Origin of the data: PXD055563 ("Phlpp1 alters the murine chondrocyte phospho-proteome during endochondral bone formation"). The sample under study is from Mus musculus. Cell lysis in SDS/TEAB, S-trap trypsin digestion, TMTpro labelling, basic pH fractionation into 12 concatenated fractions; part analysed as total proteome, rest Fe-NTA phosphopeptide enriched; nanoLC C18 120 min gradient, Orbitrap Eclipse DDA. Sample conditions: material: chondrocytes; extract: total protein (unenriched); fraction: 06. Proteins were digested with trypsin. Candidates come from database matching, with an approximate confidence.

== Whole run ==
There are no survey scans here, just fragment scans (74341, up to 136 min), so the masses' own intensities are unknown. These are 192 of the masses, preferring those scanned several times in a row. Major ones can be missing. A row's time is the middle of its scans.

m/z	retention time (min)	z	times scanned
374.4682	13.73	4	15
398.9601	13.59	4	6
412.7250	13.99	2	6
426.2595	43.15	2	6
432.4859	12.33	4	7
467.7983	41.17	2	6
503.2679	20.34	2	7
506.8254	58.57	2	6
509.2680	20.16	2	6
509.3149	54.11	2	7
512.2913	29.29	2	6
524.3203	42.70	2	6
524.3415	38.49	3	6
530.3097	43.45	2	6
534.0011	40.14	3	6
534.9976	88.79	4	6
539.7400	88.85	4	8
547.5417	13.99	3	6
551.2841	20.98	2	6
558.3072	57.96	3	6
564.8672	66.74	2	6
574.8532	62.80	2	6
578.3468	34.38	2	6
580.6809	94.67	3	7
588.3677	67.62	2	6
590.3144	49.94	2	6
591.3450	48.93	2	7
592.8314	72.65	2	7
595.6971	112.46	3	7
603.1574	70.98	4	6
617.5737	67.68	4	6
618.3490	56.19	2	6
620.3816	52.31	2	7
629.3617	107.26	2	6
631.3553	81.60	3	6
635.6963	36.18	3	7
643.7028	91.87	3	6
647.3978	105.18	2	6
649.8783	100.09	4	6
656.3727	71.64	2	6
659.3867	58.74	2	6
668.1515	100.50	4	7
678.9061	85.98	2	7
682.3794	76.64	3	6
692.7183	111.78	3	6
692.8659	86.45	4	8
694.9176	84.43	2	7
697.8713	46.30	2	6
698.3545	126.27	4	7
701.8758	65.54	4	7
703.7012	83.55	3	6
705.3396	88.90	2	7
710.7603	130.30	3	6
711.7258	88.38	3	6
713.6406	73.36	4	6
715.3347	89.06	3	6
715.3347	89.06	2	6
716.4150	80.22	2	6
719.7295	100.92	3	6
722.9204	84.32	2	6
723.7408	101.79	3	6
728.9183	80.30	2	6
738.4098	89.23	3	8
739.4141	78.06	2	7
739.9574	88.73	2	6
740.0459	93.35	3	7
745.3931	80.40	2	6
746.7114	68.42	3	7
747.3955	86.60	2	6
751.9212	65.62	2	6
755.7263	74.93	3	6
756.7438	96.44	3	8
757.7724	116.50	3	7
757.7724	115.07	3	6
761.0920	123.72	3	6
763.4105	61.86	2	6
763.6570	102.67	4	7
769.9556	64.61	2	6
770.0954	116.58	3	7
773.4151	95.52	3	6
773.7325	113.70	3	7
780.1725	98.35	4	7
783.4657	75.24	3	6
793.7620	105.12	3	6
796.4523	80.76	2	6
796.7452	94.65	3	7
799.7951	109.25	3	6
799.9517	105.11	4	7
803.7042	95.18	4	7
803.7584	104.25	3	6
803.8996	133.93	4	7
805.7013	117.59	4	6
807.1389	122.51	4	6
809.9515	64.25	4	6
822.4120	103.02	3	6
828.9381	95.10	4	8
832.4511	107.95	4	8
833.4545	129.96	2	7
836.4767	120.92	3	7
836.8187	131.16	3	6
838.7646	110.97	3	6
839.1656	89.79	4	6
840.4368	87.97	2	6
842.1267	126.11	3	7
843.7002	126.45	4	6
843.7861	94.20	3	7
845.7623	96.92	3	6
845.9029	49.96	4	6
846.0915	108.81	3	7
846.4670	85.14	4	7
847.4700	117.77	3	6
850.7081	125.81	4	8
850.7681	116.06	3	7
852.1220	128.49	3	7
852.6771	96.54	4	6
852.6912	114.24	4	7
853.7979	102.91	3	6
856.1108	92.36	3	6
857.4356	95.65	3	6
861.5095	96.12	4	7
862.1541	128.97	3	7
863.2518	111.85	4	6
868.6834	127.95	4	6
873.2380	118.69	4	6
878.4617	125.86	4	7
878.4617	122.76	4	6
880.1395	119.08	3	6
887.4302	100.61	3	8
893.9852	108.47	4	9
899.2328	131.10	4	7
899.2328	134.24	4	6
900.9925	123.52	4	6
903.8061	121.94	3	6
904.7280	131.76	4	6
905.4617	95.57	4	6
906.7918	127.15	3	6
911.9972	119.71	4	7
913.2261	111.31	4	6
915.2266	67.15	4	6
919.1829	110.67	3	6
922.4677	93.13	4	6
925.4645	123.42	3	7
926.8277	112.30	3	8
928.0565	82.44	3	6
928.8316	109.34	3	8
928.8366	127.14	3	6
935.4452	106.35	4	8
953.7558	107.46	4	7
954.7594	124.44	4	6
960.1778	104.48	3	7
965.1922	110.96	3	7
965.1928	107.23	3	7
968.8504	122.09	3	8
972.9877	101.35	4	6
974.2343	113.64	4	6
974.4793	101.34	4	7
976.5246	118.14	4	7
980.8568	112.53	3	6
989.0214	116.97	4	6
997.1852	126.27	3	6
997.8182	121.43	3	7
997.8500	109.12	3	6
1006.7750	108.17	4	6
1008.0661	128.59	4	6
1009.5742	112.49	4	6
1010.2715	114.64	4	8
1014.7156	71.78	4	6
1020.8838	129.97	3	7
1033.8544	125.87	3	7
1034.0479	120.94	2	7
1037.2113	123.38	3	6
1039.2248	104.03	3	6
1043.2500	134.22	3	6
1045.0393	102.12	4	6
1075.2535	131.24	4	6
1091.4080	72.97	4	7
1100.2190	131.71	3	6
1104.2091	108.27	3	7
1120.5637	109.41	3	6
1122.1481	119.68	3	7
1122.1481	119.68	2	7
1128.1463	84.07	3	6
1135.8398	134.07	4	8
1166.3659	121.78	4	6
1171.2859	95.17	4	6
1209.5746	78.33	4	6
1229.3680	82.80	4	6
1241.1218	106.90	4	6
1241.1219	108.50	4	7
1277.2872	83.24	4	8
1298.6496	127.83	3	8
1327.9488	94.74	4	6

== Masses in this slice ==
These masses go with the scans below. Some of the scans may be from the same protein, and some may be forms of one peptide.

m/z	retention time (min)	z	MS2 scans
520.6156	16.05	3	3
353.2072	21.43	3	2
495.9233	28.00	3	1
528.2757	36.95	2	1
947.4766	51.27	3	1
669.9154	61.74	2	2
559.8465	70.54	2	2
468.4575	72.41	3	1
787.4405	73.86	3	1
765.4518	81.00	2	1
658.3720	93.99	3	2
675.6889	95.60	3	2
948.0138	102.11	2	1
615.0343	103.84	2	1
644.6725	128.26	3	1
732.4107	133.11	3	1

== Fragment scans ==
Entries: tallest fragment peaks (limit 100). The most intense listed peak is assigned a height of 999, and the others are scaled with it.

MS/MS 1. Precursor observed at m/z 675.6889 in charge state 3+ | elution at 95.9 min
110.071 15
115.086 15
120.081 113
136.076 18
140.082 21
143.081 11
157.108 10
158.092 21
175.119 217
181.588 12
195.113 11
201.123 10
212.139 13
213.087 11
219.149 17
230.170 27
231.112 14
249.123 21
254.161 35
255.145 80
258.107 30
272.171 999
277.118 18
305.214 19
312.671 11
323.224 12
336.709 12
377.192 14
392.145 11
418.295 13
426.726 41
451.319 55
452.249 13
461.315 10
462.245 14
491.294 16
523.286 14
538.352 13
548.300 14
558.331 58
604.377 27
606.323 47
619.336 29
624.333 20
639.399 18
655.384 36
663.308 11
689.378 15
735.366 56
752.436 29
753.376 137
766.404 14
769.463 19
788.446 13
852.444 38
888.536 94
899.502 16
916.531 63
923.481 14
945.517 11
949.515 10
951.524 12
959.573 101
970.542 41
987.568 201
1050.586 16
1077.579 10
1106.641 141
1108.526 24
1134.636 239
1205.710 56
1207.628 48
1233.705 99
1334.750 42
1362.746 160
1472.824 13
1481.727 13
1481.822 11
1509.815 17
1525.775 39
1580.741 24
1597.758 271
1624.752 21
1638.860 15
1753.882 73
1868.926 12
Candidate peptides:
1. (tmtpro)-RGGPPFAFVEFEDPR	99%
Peak identities: {"immonium F": 120.08, "y1-H2O": 157.11, "y1-NH3": 158.09, "y1": 175.12, "internal PP": 195.11, "internal DP": 213.09, "internal EF-CO": 249.12, "y2-H2O": 254.16, "y2-NH3": 255.15, "y2": 272.17, "internal EF": 277.12, "cleaved tag": 305.21, "b4++": 336.71, "internal FED": 392.15, "b1": 461.32, "b3-NH3": 558.33, "b4-NH3": 655.38, "y5": 663.31, "b5-NH3": 752.44, "b5": 769.46, "a6": 888.54, "b6-NH3": 899.50, "b6": 916.53, "a7": 959.57, "b7-NH3": 970.54, "b7": 987.57, "a8": 1106.64, "b8": 1134.64, "a9": 1205.71, "b9": 1233.71, "a10": 1334.75, "b10": 1362.75, "a11": 1481.82, "b11": 1509.82, "b12": 1638.86, "b13": 1753.88}

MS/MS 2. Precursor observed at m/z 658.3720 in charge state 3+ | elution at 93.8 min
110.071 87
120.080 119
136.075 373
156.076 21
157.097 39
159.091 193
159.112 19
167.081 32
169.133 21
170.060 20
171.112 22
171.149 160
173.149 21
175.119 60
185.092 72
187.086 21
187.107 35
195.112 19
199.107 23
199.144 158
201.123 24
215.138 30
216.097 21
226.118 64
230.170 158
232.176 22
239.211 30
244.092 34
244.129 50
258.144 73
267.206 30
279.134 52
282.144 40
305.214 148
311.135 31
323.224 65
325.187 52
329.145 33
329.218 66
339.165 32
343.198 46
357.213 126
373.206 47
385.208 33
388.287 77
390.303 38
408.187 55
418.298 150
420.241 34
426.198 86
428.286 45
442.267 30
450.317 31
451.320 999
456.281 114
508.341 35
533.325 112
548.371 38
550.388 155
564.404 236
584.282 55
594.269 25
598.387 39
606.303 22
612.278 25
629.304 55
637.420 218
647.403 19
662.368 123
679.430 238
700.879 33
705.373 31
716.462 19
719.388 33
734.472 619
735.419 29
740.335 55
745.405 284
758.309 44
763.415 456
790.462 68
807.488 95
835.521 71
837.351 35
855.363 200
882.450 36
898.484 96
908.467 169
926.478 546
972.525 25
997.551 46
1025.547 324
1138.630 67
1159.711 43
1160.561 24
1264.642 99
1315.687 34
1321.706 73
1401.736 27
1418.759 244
Candidate peptides:
1. VVVSGLPPSGSWQDLK(tmtpro)	99%
Peak identities: {"immonium W": 159.09, "a2": 171.15, "b2": 199.14, "internal VSG-H2O": 226.12, "internal VSG": 244.13, "internal SGL": 258.14, "internal PPS": 282.14, "cleaved tag": 305.21, "internal PSGS": 329.15, "internal PPSG": 339.17, "internal VVSG": 343.20, "internal VSGL": 357.21, "internal PPSGS": 426.20, "b5": 442.27, "y1": 451.32, "y2": 564.40, "internal PPSGSW": 612.28, "y3": 679.43, "y10-H2O++": 700.88, "y4-NH3": 790.46, "y4": 807.49, "y9": 1321.71, "y10-NH3": 1401.74, "y10": 1418.76}

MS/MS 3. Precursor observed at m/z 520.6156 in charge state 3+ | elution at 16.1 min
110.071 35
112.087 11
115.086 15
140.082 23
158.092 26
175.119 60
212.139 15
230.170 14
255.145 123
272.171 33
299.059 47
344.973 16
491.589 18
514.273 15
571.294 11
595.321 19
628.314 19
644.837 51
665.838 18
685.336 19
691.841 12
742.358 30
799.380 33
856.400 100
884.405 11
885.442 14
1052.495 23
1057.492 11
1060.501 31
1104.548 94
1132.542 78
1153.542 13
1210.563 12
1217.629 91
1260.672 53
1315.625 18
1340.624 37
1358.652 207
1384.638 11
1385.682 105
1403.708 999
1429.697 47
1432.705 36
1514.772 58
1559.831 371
Candidate peptides:
1. (tmtpro)-GTGR(me2)GGGGGGGGGAPR	70%
Peak identities: {"immonium R-NH3": 112.09, "y1-NH3": 158.09, "y1": 175.12, "y2-NH3": 255.15, "y2": 272.17, "y6": 514.27, "y7": 571.29, "y8": 628.31, "b14++": 644.84, "y9": 685.34, "y10": 742.36, "y11": 799.38, "y12": 856.40, "b13": 1217.63, "precursor": 1559.83}

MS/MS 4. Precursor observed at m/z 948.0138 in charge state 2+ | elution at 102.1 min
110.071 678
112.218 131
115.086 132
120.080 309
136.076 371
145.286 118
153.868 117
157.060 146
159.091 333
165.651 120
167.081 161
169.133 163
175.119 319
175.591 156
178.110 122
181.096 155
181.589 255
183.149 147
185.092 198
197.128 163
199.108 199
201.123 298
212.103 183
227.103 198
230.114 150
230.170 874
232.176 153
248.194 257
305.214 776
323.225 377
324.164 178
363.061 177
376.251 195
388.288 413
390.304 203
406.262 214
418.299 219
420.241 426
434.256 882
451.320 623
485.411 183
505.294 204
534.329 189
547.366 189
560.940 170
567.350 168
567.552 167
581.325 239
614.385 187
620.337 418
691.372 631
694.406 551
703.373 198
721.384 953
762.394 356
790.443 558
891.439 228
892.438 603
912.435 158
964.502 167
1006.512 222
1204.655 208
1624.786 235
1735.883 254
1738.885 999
Candidate peptides:
1. (tmtpro)-EWAVVLGDTTVTSGR	99%
Peak identities: {"immonium W": 159.09, "y1": 175.12, "cleaved tag": 305.21, "a1": 406.26, "b1": 434.26, "b2": 620.34, "b3": 691.37, "y7-H2O": 703.37, "y7": 721.38, "b4": 790.44, "y10": 1006.51, "y12": 1204.66}

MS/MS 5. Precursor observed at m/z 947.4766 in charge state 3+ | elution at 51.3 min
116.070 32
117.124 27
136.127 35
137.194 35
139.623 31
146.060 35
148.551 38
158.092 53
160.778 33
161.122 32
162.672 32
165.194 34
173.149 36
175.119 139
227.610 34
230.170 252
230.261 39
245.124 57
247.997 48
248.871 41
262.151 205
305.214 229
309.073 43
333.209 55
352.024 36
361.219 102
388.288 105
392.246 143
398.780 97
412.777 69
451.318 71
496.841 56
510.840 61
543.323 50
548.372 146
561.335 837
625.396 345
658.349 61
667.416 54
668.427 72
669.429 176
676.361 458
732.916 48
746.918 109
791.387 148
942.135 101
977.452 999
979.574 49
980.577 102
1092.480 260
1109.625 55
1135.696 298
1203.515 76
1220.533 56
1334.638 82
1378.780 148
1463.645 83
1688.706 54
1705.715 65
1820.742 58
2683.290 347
Candidate peptides:
1. (tmtpro)-SK(tmtpro)PVDENNQQDGEDDSLVSR	99%
Peak identities: {"y1-NH3": 158.09, "y1": 175.12, "y2-NH3": 245.12, "y2": 262.15, "cleaved tag": 305.21, "y3": 361.22, "b1": 392.25, "b2++": 412.78, "b4++": 510.84, "y5-H2O": 543.32, "y5": 561.34, "y6-H2O": 658.35, "y6": 676.36, "b8++": 746.92, "y7": 791.39, "y9": 977.45, "y10": 1092.48, "b5": 1135.70, "y11-NH3": 1203.52, "y11": 1220.53, "b7": 1378.78, "y15-NH3": 1688.71, "y15": 1705.72, "y16": 1820.74}

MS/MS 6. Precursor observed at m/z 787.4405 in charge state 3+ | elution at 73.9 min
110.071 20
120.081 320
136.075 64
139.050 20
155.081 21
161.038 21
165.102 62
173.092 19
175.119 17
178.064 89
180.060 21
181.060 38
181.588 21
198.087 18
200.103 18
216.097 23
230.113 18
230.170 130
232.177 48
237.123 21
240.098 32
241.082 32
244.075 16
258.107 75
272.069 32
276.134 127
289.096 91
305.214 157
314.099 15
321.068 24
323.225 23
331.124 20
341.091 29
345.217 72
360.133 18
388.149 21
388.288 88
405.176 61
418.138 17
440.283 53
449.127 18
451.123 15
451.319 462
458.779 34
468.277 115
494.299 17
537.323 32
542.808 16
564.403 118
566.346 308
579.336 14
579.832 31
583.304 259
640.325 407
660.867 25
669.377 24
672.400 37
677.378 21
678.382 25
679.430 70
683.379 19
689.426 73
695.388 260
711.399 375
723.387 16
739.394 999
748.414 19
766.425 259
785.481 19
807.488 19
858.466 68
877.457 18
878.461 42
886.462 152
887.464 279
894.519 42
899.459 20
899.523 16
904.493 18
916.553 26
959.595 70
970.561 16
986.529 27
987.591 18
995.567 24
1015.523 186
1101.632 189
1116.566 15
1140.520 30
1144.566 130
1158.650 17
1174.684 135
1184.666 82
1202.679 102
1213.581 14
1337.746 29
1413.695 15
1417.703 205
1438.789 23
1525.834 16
Candidate peptides:
1. (tmtpro)-RLDINANTYTSQDLK(tmtpro)	99%
Peak identities: {"immonium Y": 136.08, "cleaved tag": 305.21, "b3++": 345.22, "y1": 451.32, "b5++": 458.78, "b6++": 494.30, "b7-NH3++": 542.81, "y2": 564.40, "b3-NH3": 672.40, "y3": 679.43, "b9++": 683.38, "b3": 689.43, "b4-NH3": 785.48, "y4": 807.49, "y5": 894.52, "b5-NH3": 899.52, "b5": 916.55, "a6": 959.60, "b6-NH3": 970.56, "b6": 987.59, "y6": 995.57, "b7": 1101.63, "a8": 1174.68, "b8-H2O": 1184.67, "b8": 1202.68}

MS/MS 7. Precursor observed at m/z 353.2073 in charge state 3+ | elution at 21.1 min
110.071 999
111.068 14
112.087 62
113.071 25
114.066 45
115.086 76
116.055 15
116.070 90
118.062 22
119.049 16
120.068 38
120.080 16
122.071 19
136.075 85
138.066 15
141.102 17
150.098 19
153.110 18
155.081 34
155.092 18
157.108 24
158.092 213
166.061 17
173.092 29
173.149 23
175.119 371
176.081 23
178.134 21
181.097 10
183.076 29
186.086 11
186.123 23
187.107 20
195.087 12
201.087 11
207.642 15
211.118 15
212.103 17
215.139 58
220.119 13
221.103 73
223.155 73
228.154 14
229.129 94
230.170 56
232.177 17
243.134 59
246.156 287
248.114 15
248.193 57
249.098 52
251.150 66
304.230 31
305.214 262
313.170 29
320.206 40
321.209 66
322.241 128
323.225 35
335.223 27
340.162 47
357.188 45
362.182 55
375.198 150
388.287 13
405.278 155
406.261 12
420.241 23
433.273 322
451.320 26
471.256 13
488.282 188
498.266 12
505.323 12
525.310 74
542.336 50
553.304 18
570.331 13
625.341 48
Candidate peptides: no confident match

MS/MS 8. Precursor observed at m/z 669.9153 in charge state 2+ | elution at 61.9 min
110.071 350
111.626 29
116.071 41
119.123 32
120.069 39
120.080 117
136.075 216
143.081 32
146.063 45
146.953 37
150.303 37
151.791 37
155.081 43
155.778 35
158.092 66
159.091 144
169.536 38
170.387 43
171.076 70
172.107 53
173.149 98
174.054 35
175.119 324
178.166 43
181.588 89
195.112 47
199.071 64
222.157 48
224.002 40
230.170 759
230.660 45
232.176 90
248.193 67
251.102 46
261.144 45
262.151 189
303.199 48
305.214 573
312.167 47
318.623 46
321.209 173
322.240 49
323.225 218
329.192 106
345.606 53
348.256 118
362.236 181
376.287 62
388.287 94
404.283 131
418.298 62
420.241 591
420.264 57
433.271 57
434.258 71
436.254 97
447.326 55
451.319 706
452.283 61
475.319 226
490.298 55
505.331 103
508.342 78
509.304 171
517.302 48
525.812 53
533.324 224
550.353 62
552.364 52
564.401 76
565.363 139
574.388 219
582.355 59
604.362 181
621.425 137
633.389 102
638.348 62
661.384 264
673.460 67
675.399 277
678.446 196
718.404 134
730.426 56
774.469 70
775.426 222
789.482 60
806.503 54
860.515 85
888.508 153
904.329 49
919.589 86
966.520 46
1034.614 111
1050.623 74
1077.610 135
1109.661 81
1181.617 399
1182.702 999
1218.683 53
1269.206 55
Candidate peptides:
1. (tmtpro)-DLQGGIK(tmtpro)	99%
Peak identities: {"cleaved tag": 305.21, "b1": 420.24, "y1": 451.32, "a2": 505.33, "b2": 533.32, "y2": 564.40, "y3": 621.43, "a3": 633.39, "b3": 661.38, "y4": 678.45, "b4": 718.40, "b5": 775.43, "y5-NH3": 789.48, "y5": 806.50, "a6": 860.52, "b6": 888.51, "y6": 919.59}
Likely co-fragmented peptide: (tmtpro)-GIEAVGGK(tmtpro), 2+, precursor 669.92. Ions: b2 475.32, y2 508.34, y3 565.36, b3 604.36, b4 675.40, b5 774.47

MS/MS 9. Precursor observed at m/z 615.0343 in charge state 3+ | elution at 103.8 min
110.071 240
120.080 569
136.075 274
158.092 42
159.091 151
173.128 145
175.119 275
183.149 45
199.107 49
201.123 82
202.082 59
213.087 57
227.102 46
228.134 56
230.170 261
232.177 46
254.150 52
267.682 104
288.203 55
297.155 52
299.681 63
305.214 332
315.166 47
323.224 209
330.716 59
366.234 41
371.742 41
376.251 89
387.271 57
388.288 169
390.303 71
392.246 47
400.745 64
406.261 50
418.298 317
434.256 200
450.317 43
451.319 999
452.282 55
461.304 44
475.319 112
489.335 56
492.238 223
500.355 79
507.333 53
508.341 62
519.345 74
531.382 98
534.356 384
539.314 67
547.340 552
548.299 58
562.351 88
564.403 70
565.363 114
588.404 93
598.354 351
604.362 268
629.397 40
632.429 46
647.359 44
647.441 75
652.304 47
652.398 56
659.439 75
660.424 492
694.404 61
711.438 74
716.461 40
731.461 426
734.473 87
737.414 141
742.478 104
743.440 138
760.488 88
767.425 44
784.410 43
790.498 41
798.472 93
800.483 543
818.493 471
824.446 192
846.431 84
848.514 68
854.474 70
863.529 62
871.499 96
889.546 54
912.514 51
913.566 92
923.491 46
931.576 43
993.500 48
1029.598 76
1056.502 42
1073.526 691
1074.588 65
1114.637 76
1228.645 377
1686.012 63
Candidate peptides:
1. (tmtpro)-ELLASINSLM(ox)K(tmtpro)	99%
Peak identities: {"y2-CH4SO++": 267.68, "internal SIN-H2O": 297.16, "y2++": 299.68, "cleaved tag": 305.21, "internal SIN": 315.17, "a1": 406.26, "b1": 434.26, "y1": 451.32, "a2": 519.35, "y2-CH4SO": 534.36, "b2": 547.34, "y2": 598.35, "a3": 632.43, "y3-CH4SO": 647.44, "b3": 660.42, "y3": 711.44, "b4": 731.46, "y4-CH4SO": 734.47, "a5": 790.50, "y4": 798.47, "b5-H2O": 800.48, "b5": 818.49, "y5-CH4SO": 848.51, "y5": 912.51, "b6-H2O": 913.57, "b6": 931.58, "b8-H2O": 1114.64}

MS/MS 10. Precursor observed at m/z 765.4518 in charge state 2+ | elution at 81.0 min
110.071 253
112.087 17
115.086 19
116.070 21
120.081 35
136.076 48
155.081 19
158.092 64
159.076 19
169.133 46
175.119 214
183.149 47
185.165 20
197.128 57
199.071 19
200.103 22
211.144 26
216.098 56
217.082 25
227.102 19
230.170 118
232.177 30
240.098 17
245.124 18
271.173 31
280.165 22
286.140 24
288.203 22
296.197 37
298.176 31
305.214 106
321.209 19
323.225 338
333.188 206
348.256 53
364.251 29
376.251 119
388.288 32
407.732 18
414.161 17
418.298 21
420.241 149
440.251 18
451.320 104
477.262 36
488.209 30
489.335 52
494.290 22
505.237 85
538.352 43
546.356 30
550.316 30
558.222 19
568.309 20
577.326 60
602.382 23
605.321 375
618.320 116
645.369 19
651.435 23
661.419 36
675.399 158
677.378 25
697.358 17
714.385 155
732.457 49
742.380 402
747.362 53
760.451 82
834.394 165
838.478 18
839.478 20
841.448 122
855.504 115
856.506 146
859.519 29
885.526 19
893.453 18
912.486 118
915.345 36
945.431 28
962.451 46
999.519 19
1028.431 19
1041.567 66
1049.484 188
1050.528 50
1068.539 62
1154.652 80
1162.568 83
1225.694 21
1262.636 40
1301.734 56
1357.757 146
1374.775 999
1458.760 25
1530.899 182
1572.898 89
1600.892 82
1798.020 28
Candidate peptides:
1. (tmtpro)-ALGEPLSAAQLR	90%
Peak identities: {"immonium R-NH3": 112.09, "y1-NH3": 158.09, "y1": 175.12, "y2-NH3": 271.17, "y2": 288.20, "cleaved tag": 305.21, "a1": 348.26, "b1": 376.25, "b2": 489.34, "b3": 546.36, "y6": 645.37, "b4": 675.40, "y8-NH3": 838.48, "y8": 855.50, "y10": 1041.57, "y11": 1154.65}

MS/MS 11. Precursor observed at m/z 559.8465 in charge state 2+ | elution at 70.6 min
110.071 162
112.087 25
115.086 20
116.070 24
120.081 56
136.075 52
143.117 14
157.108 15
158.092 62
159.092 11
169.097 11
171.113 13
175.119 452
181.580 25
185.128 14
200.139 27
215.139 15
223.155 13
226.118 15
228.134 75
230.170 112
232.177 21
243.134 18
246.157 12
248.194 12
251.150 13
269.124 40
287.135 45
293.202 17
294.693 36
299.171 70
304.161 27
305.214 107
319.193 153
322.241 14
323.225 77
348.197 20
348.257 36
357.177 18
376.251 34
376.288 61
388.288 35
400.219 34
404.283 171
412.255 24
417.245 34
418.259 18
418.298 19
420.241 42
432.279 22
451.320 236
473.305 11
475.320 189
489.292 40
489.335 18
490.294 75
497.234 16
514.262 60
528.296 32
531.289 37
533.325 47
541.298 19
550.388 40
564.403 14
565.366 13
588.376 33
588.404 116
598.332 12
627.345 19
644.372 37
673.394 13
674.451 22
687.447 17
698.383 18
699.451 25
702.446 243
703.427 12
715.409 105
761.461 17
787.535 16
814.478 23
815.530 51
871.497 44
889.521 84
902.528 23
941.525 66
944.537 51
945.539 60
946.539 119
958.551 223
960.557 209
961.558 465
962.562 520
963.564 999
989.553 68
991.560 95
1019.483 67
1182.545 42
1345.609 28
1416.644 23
Candidate peptides:
1. (tmtpro)-VALNLER	99%
Peak identities: {"immonium R-NH3": 112.09, "y1-H2O": 157.11, "y1-NH3": 158.09, "y1": 175.12, "y2-NH3": 287.14, "internal ALN": 299.17, "y2": 304.16, "cleaved tag": 305.21, "internal NLE": 357.18, "a1": 376.29, "y3-NH3": 400.22, "b1": 404.28, "internal ALNL": 412.26, "y3": 417.25, "b2": 475.32, "y4-NH3": 514.26, "y4": 531.29, "b3": 588.40, "y5-NH3": 627.35, "y5": 644.37, "a4": 674.45, "y6-NH3": 698.38, "b4": 702.45, "y6": 715.41, "a5": 787.54, "b5": 815.53}

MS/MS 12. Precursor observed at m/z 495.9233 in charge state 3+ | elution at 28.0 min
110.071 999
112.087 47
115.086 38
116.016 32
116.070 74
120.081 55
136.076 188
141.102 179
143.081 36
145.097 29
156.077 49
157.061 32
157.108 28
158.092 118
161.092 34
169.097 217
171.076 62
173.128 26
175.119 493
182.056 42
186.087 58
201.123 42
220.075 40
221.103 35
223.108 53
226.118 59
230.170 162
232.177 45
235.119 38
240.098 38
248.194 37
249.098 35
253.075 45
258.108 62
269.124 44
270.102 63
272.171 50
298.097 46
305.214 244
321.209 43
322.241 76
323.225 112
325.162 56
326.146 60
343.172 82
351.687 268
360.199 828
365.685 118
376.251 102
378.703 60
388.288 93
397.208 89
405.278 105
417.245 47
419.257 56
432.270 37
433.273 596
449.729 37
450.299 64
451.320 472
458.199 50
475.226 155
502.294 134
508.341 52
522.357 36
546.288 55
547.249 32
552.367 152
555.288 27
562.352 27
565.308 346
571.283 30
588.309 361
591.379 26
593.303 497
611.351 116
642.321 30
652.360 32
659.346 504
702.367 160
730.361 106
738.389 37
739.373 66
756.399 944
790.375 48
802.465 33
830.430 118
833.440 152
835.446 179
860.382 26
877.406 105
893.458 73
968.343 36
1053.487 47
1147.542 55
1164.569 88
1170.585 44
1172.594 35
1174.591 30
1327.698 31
Candidate peptides:
1. (tmtpro)-QC(cam)HPALDGQR	99%
Peak identities: {"immonium H": 110.07, "immonium R-NH3": 112.09, "internal PA-CO": 141.10, "y1-H2O": 157.11, "y1-NH3": 158.09, "internal PA": 169.10, "y1": 175.12, "internal GQ": 186.09, "internal HP": 235.12, "internal C(cam)H-CO": 270.10, "internal C(cam)H": 298.10, "cleaved tag": 305.21, "y3-NH3": 343.17, "y3": 360.20, "b3++": 365.69, "y7++": 378.70, "internal PALD": 397.21, "a1": 405.28, "b1": 433.27, "b5++": 449.73, "y4-NH3": 458.20, "y4": 475.23, "a2": 565.31, "y5-NH3": 571.28, "y5": 588.31, "b2": 593.30, "y6-NH3": 642.32, "y6": 659.35, "a3": 702.37, "b3": 730.36, "y7-H2O": 738.39, "y7-NH3": 739.37, "y7": 756.40, "y8": 893.46, "y9": 1053.49}

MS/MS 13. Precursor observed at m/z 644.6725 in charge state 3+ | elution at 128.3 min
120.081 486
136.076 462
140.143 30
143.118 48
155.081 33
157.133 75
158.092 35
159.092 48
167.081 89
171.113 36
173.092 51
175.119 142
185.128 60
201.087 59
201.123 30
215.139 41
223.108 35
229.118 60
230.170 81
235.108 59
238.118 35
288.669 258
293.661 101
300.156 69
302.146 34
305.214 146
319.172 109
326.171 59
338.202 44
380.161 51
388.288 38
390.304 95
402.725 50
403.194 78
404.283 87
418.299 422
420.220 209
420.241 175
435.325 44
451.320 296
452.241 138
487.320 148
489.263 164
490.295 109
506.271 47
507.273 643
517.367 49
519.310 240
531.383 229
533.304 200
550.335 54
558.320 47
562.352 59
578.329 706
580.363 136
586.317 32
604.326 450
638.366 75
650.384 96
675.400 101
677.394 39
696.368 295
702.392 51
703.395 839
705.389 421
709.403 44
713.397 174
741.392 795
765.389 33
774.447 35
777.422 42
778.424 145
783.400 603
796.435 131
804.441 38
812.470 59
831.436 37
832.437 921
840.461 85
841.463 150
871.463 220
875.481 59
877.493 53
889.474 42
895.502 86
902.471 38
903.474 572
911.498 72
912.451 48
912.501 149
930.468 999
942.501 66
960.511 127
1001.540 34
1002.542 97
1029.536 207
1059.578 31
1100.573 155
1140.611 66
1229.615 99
Candidate peptides:
1. (tmtpro)-DSPVEAVFSYLTGSR	99%
Peak identities: {"immonium F": 120.08, "immonium Y": 136.08, "internal AV-CO": 143.12, "y1-NH3": 158.09, "internal AV": 171.11, "internal EA-CO": 173.09, "y1": 175.12, "internal EA": 201.09, "internal VE-CO": 201.12, "internal LT": 215.14, "internal VE": 229.12, "internal FS": 235.11, "internal VEA": 300.16, "y3-NH3": 302.15, "cleaved tag": 305.21, "y3": 319.17, "internal PVE": 326.17, "y4-NH3": 403.19, "y4": 420.22, "b1": 420.24, "b2-H2O": 489.26, "y9-H2O++": 506.27, "b2": 507.27, "y5": 533.30, "b3-H2O": 586.32, "b3": 604.33, "a4": 675.40, "y6": 696.37, "b4": 703.40, "y7-H2O": 765.39, "y7": 783.40, "a5": 804.44, "b5": 832.44, "a6": 875.48, "b6": 903.47, "y8-H2O": 912.45, "y8": 930.47, "b7": 1002.54, "y9": 1029.54, "y10": 1100.57, "y11": 1229.62}

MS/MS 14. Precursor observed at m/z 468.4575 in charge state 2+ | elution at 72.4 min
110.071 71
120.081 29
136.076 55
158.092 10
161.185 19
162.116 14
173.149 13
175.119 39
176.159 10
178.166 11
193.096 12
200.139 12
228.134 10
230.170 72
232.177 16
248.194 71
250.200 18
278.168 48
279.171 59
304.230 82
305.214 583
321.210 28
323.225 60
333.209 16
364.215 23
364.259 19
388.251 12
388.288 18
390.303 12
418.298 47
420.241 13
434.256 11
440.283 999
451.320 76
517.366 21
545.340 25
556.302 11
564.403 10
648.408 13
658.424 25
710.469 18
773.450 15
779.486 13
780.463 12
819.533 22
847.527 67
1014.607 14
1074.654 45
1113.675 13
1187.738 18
Candidate peptides: no reliable match

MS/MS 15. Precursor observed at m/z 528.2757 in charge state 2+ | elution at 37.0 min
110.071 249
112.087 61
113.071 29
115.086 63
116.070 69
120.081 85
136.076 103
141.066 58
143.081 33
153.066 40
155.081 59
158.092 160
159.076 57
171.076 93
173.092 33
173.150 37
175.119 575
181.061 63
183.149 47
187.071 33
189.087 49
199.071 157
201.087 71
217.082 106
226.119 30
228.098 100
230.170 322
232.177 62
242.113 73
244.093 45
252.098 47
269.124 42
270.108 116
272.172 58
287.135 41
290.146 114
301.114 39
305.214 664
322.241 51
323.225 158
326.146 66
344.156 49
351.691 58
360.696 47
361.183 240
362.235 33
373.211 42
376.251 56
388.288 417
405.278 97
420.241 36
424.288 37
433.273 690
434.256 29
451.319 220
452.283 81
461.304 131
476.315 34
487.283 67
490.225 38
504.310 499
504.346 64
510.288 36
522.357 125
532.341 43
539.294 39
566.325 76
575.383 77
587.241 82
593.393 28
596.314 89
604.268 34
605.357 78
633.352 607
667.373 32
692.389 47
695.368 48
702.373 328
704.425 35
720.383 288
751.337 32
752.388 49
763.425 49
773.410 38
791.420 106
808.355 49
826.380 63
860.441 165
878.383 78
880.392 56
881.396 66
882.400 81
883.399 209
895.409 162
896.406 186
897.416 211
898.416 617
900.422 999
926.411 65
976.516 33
Candidate peptides:
1. (tmtpro)-GADFGER	85%
Peak identities: {"immonium R-NH3": 112.09, "immonium F": 120.08, "y1-NH3": 158.09, "y1": 175.12, "y2-NH3": 287.14, "cleaved tag": 305.21, "y3-NH3": 344.16, "y3": 361.18, "b1": 362.24, "a2": 405.28, "b2": 433.27, "a4": 667.37, "b4": 695.37, "b5": 752.39}

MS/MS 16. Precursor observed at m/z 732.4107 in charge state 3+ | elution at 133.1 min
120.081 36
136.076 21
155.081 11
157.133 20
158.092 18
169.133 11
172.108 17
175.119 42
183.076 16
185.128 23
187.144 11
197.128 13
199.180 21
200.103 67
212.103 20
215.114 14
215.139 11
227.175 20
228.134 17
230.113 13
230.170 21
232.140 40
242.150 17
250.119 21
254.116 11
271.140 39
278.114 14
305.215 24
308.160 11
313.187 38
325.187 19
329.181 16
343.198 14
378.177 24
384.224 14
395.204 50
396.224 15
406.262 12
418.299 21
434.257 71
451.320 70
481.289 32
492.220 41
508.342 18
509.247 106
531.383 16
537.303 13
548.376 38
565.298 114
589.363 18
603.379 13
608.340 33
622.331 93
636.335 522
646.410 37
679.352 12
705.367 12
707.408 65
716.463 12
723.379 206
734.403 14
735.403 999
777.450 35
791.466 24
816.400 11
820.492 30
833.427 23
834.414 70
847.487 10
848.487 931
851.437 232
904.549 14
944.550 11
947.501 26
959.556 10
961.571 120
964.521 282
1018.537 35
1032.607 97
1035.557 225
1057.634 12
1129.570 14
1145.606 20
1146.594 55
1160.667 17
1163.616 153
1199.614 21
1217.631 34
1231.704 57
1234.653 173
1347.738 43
Candidate peptides:
1. (tmtpro)-EMAVLIAQALQTINYGR	99%
Peak identities: {"immonium Y": 136.08, "internal IA-CO": 157.13, "y1-NH3": 158.09, "internal AQ-CO": 172.11, "y1": 175.12, "internal IA": 185.13, "internal TI-CO": 187.14, "internal TI-H2O": 197.13, "internal LI-CO": 199.18, "internal AQ": 200.10, "internal QT-H2O": 212.10, "y2-NH3": 215.11, "internal TI": 215.14, "internal LI": 227.18, "internal IN": 228.13, "internal QT": 230.11, "y2": 232.14, "internal LQ": 242.15, "internal NY-CO": 250.12, "internal AQA": 271.14, "internal NY": 278.11, "cleaved tag": 305.22, "internal IAQ": 313.19, "internal LQT-H2O": 325.19, "internal TIN": 329.18, "internal LQT": 343.20, "y3-NH3": 378.18, "internal IAQA": 384.22, "y3": 395.20, "a1": 406.26, "b1": 434.26, "y4-NH3": 492.22, "y4": 509.25, "a2": 537.30, "b2": 565.30, "a3": 608.34, "y5": 622.33, "b3": 636.34, "y6-H2O": 705.37, "a4": 707.41, "y6": 723.38, "b4": 735.40, "a5": 820.49, "y7-H2O": 833.43, "y7-NH3": 834.41, "b5": 848.49, "y7": 851.44, "y8-NH3": 947.50, "b6": 961.57, "y8": 964.52, "y9-NH3": 1018.54, "b7": 1032.61, "y9": 1035.56, "y10-H2O": 1145.61, "y10-NH3": 1146.59, "b8": 1160.67, "y10": 1163.62, "y11-NH3": 1217.63, "b9": 1231.70, "y11": 1234.65, "y12": 1347.74}
Likely co-fragmented peptide: (tmtpro)-ANLINNIFELAGLGK(tmtpro), 3+, precursor 732.44. Ions: y1 451.32, y2 508.34, b3 603.38, b4 716.46, b6 944.55, b7 1057.63

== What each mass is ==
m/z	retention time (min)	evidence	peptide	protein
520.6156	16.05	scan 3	(tmtpro)-GTGR(me2)GGGGGGGGGAPR (uncertain)	Srsf1, if the peptide is right
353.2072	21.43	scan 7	unassigned	-
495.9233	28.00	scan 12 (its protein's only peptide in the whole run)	(tmtpro)-QC(cam)HPALDGQR	Igfbp4 (rests on one peptide)
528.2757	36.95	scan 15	(tmtpro)-GADFGER	Hoxc11
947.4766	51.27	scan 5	(tmtpro)-SK(tmtpro)PVDENNQQDGEDDSLVSR	Nup98
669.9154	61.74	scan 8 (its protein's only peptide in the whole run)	(tmtpro)-DLQGGIK(tmtpro)	Ralbp1 (rests on one peptide)
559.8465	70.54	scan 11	(tmtpro)-VALNLER	Spryd4
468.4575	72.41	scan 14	unassigned	-
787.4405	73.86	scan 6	(tmtpro)-RLDINANTYTSQDLK(tmtpro)	Sil1
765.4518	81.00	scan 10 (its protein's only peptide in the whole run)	(tmtpro)-ALGEPLSAAQLR	Chpt1 (rests on one peptide)
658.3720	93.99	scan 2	VVVSGLPPSGSWQDLK(tmtpro)	Srsf1
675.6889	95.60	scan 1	(tmtpro)-RGGPPFAFVEFEDPR	Srsf1
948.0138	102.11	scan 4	(tmtpro)-EWAVVLGDTTVTSGR	Spryd4
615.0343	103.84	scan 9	(tmtpro)-ELLASINSLM(ox)K(tmtpro)	Sil1
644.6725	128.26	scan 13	(tmtpro)-DSPVEAVFSYLTGSR	Nup98
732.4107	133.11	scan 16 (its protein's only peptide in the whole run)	(tmtpro)-EMAVLIAQALQTINYGR	Impa2 (rests on one peptide)

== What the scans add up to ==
- Scans 1 and 2: 2 peptides of Serine/arginine-rich splicing factor 1 (Srsf1, Q6PDM2). These scans cover residues 51-65 and 123-138 of its 248 residues. Scan 3 may belong here too.
- Scans 4 and 11: 2 peptides of SPRY domain-containing protein 4 (Spryd4, Q91WK1). These scans cover residues 64-70 and 73-87 of its 207 residues.
- Scans 5 and 13: 2 peptides of Nuclear pore complex protein Nup98-Nup96 (Nup98, Q6PFD9). These scans cover residues 638-657 and 1327-1341 of its 1816 residues.
- Scans 6 and 9: 2 peptides of Nucleotide exchange factor SIL1 (Sil1, Q9EPK6). These scans cover residues 122-136 and 452-462 of its 465 residues.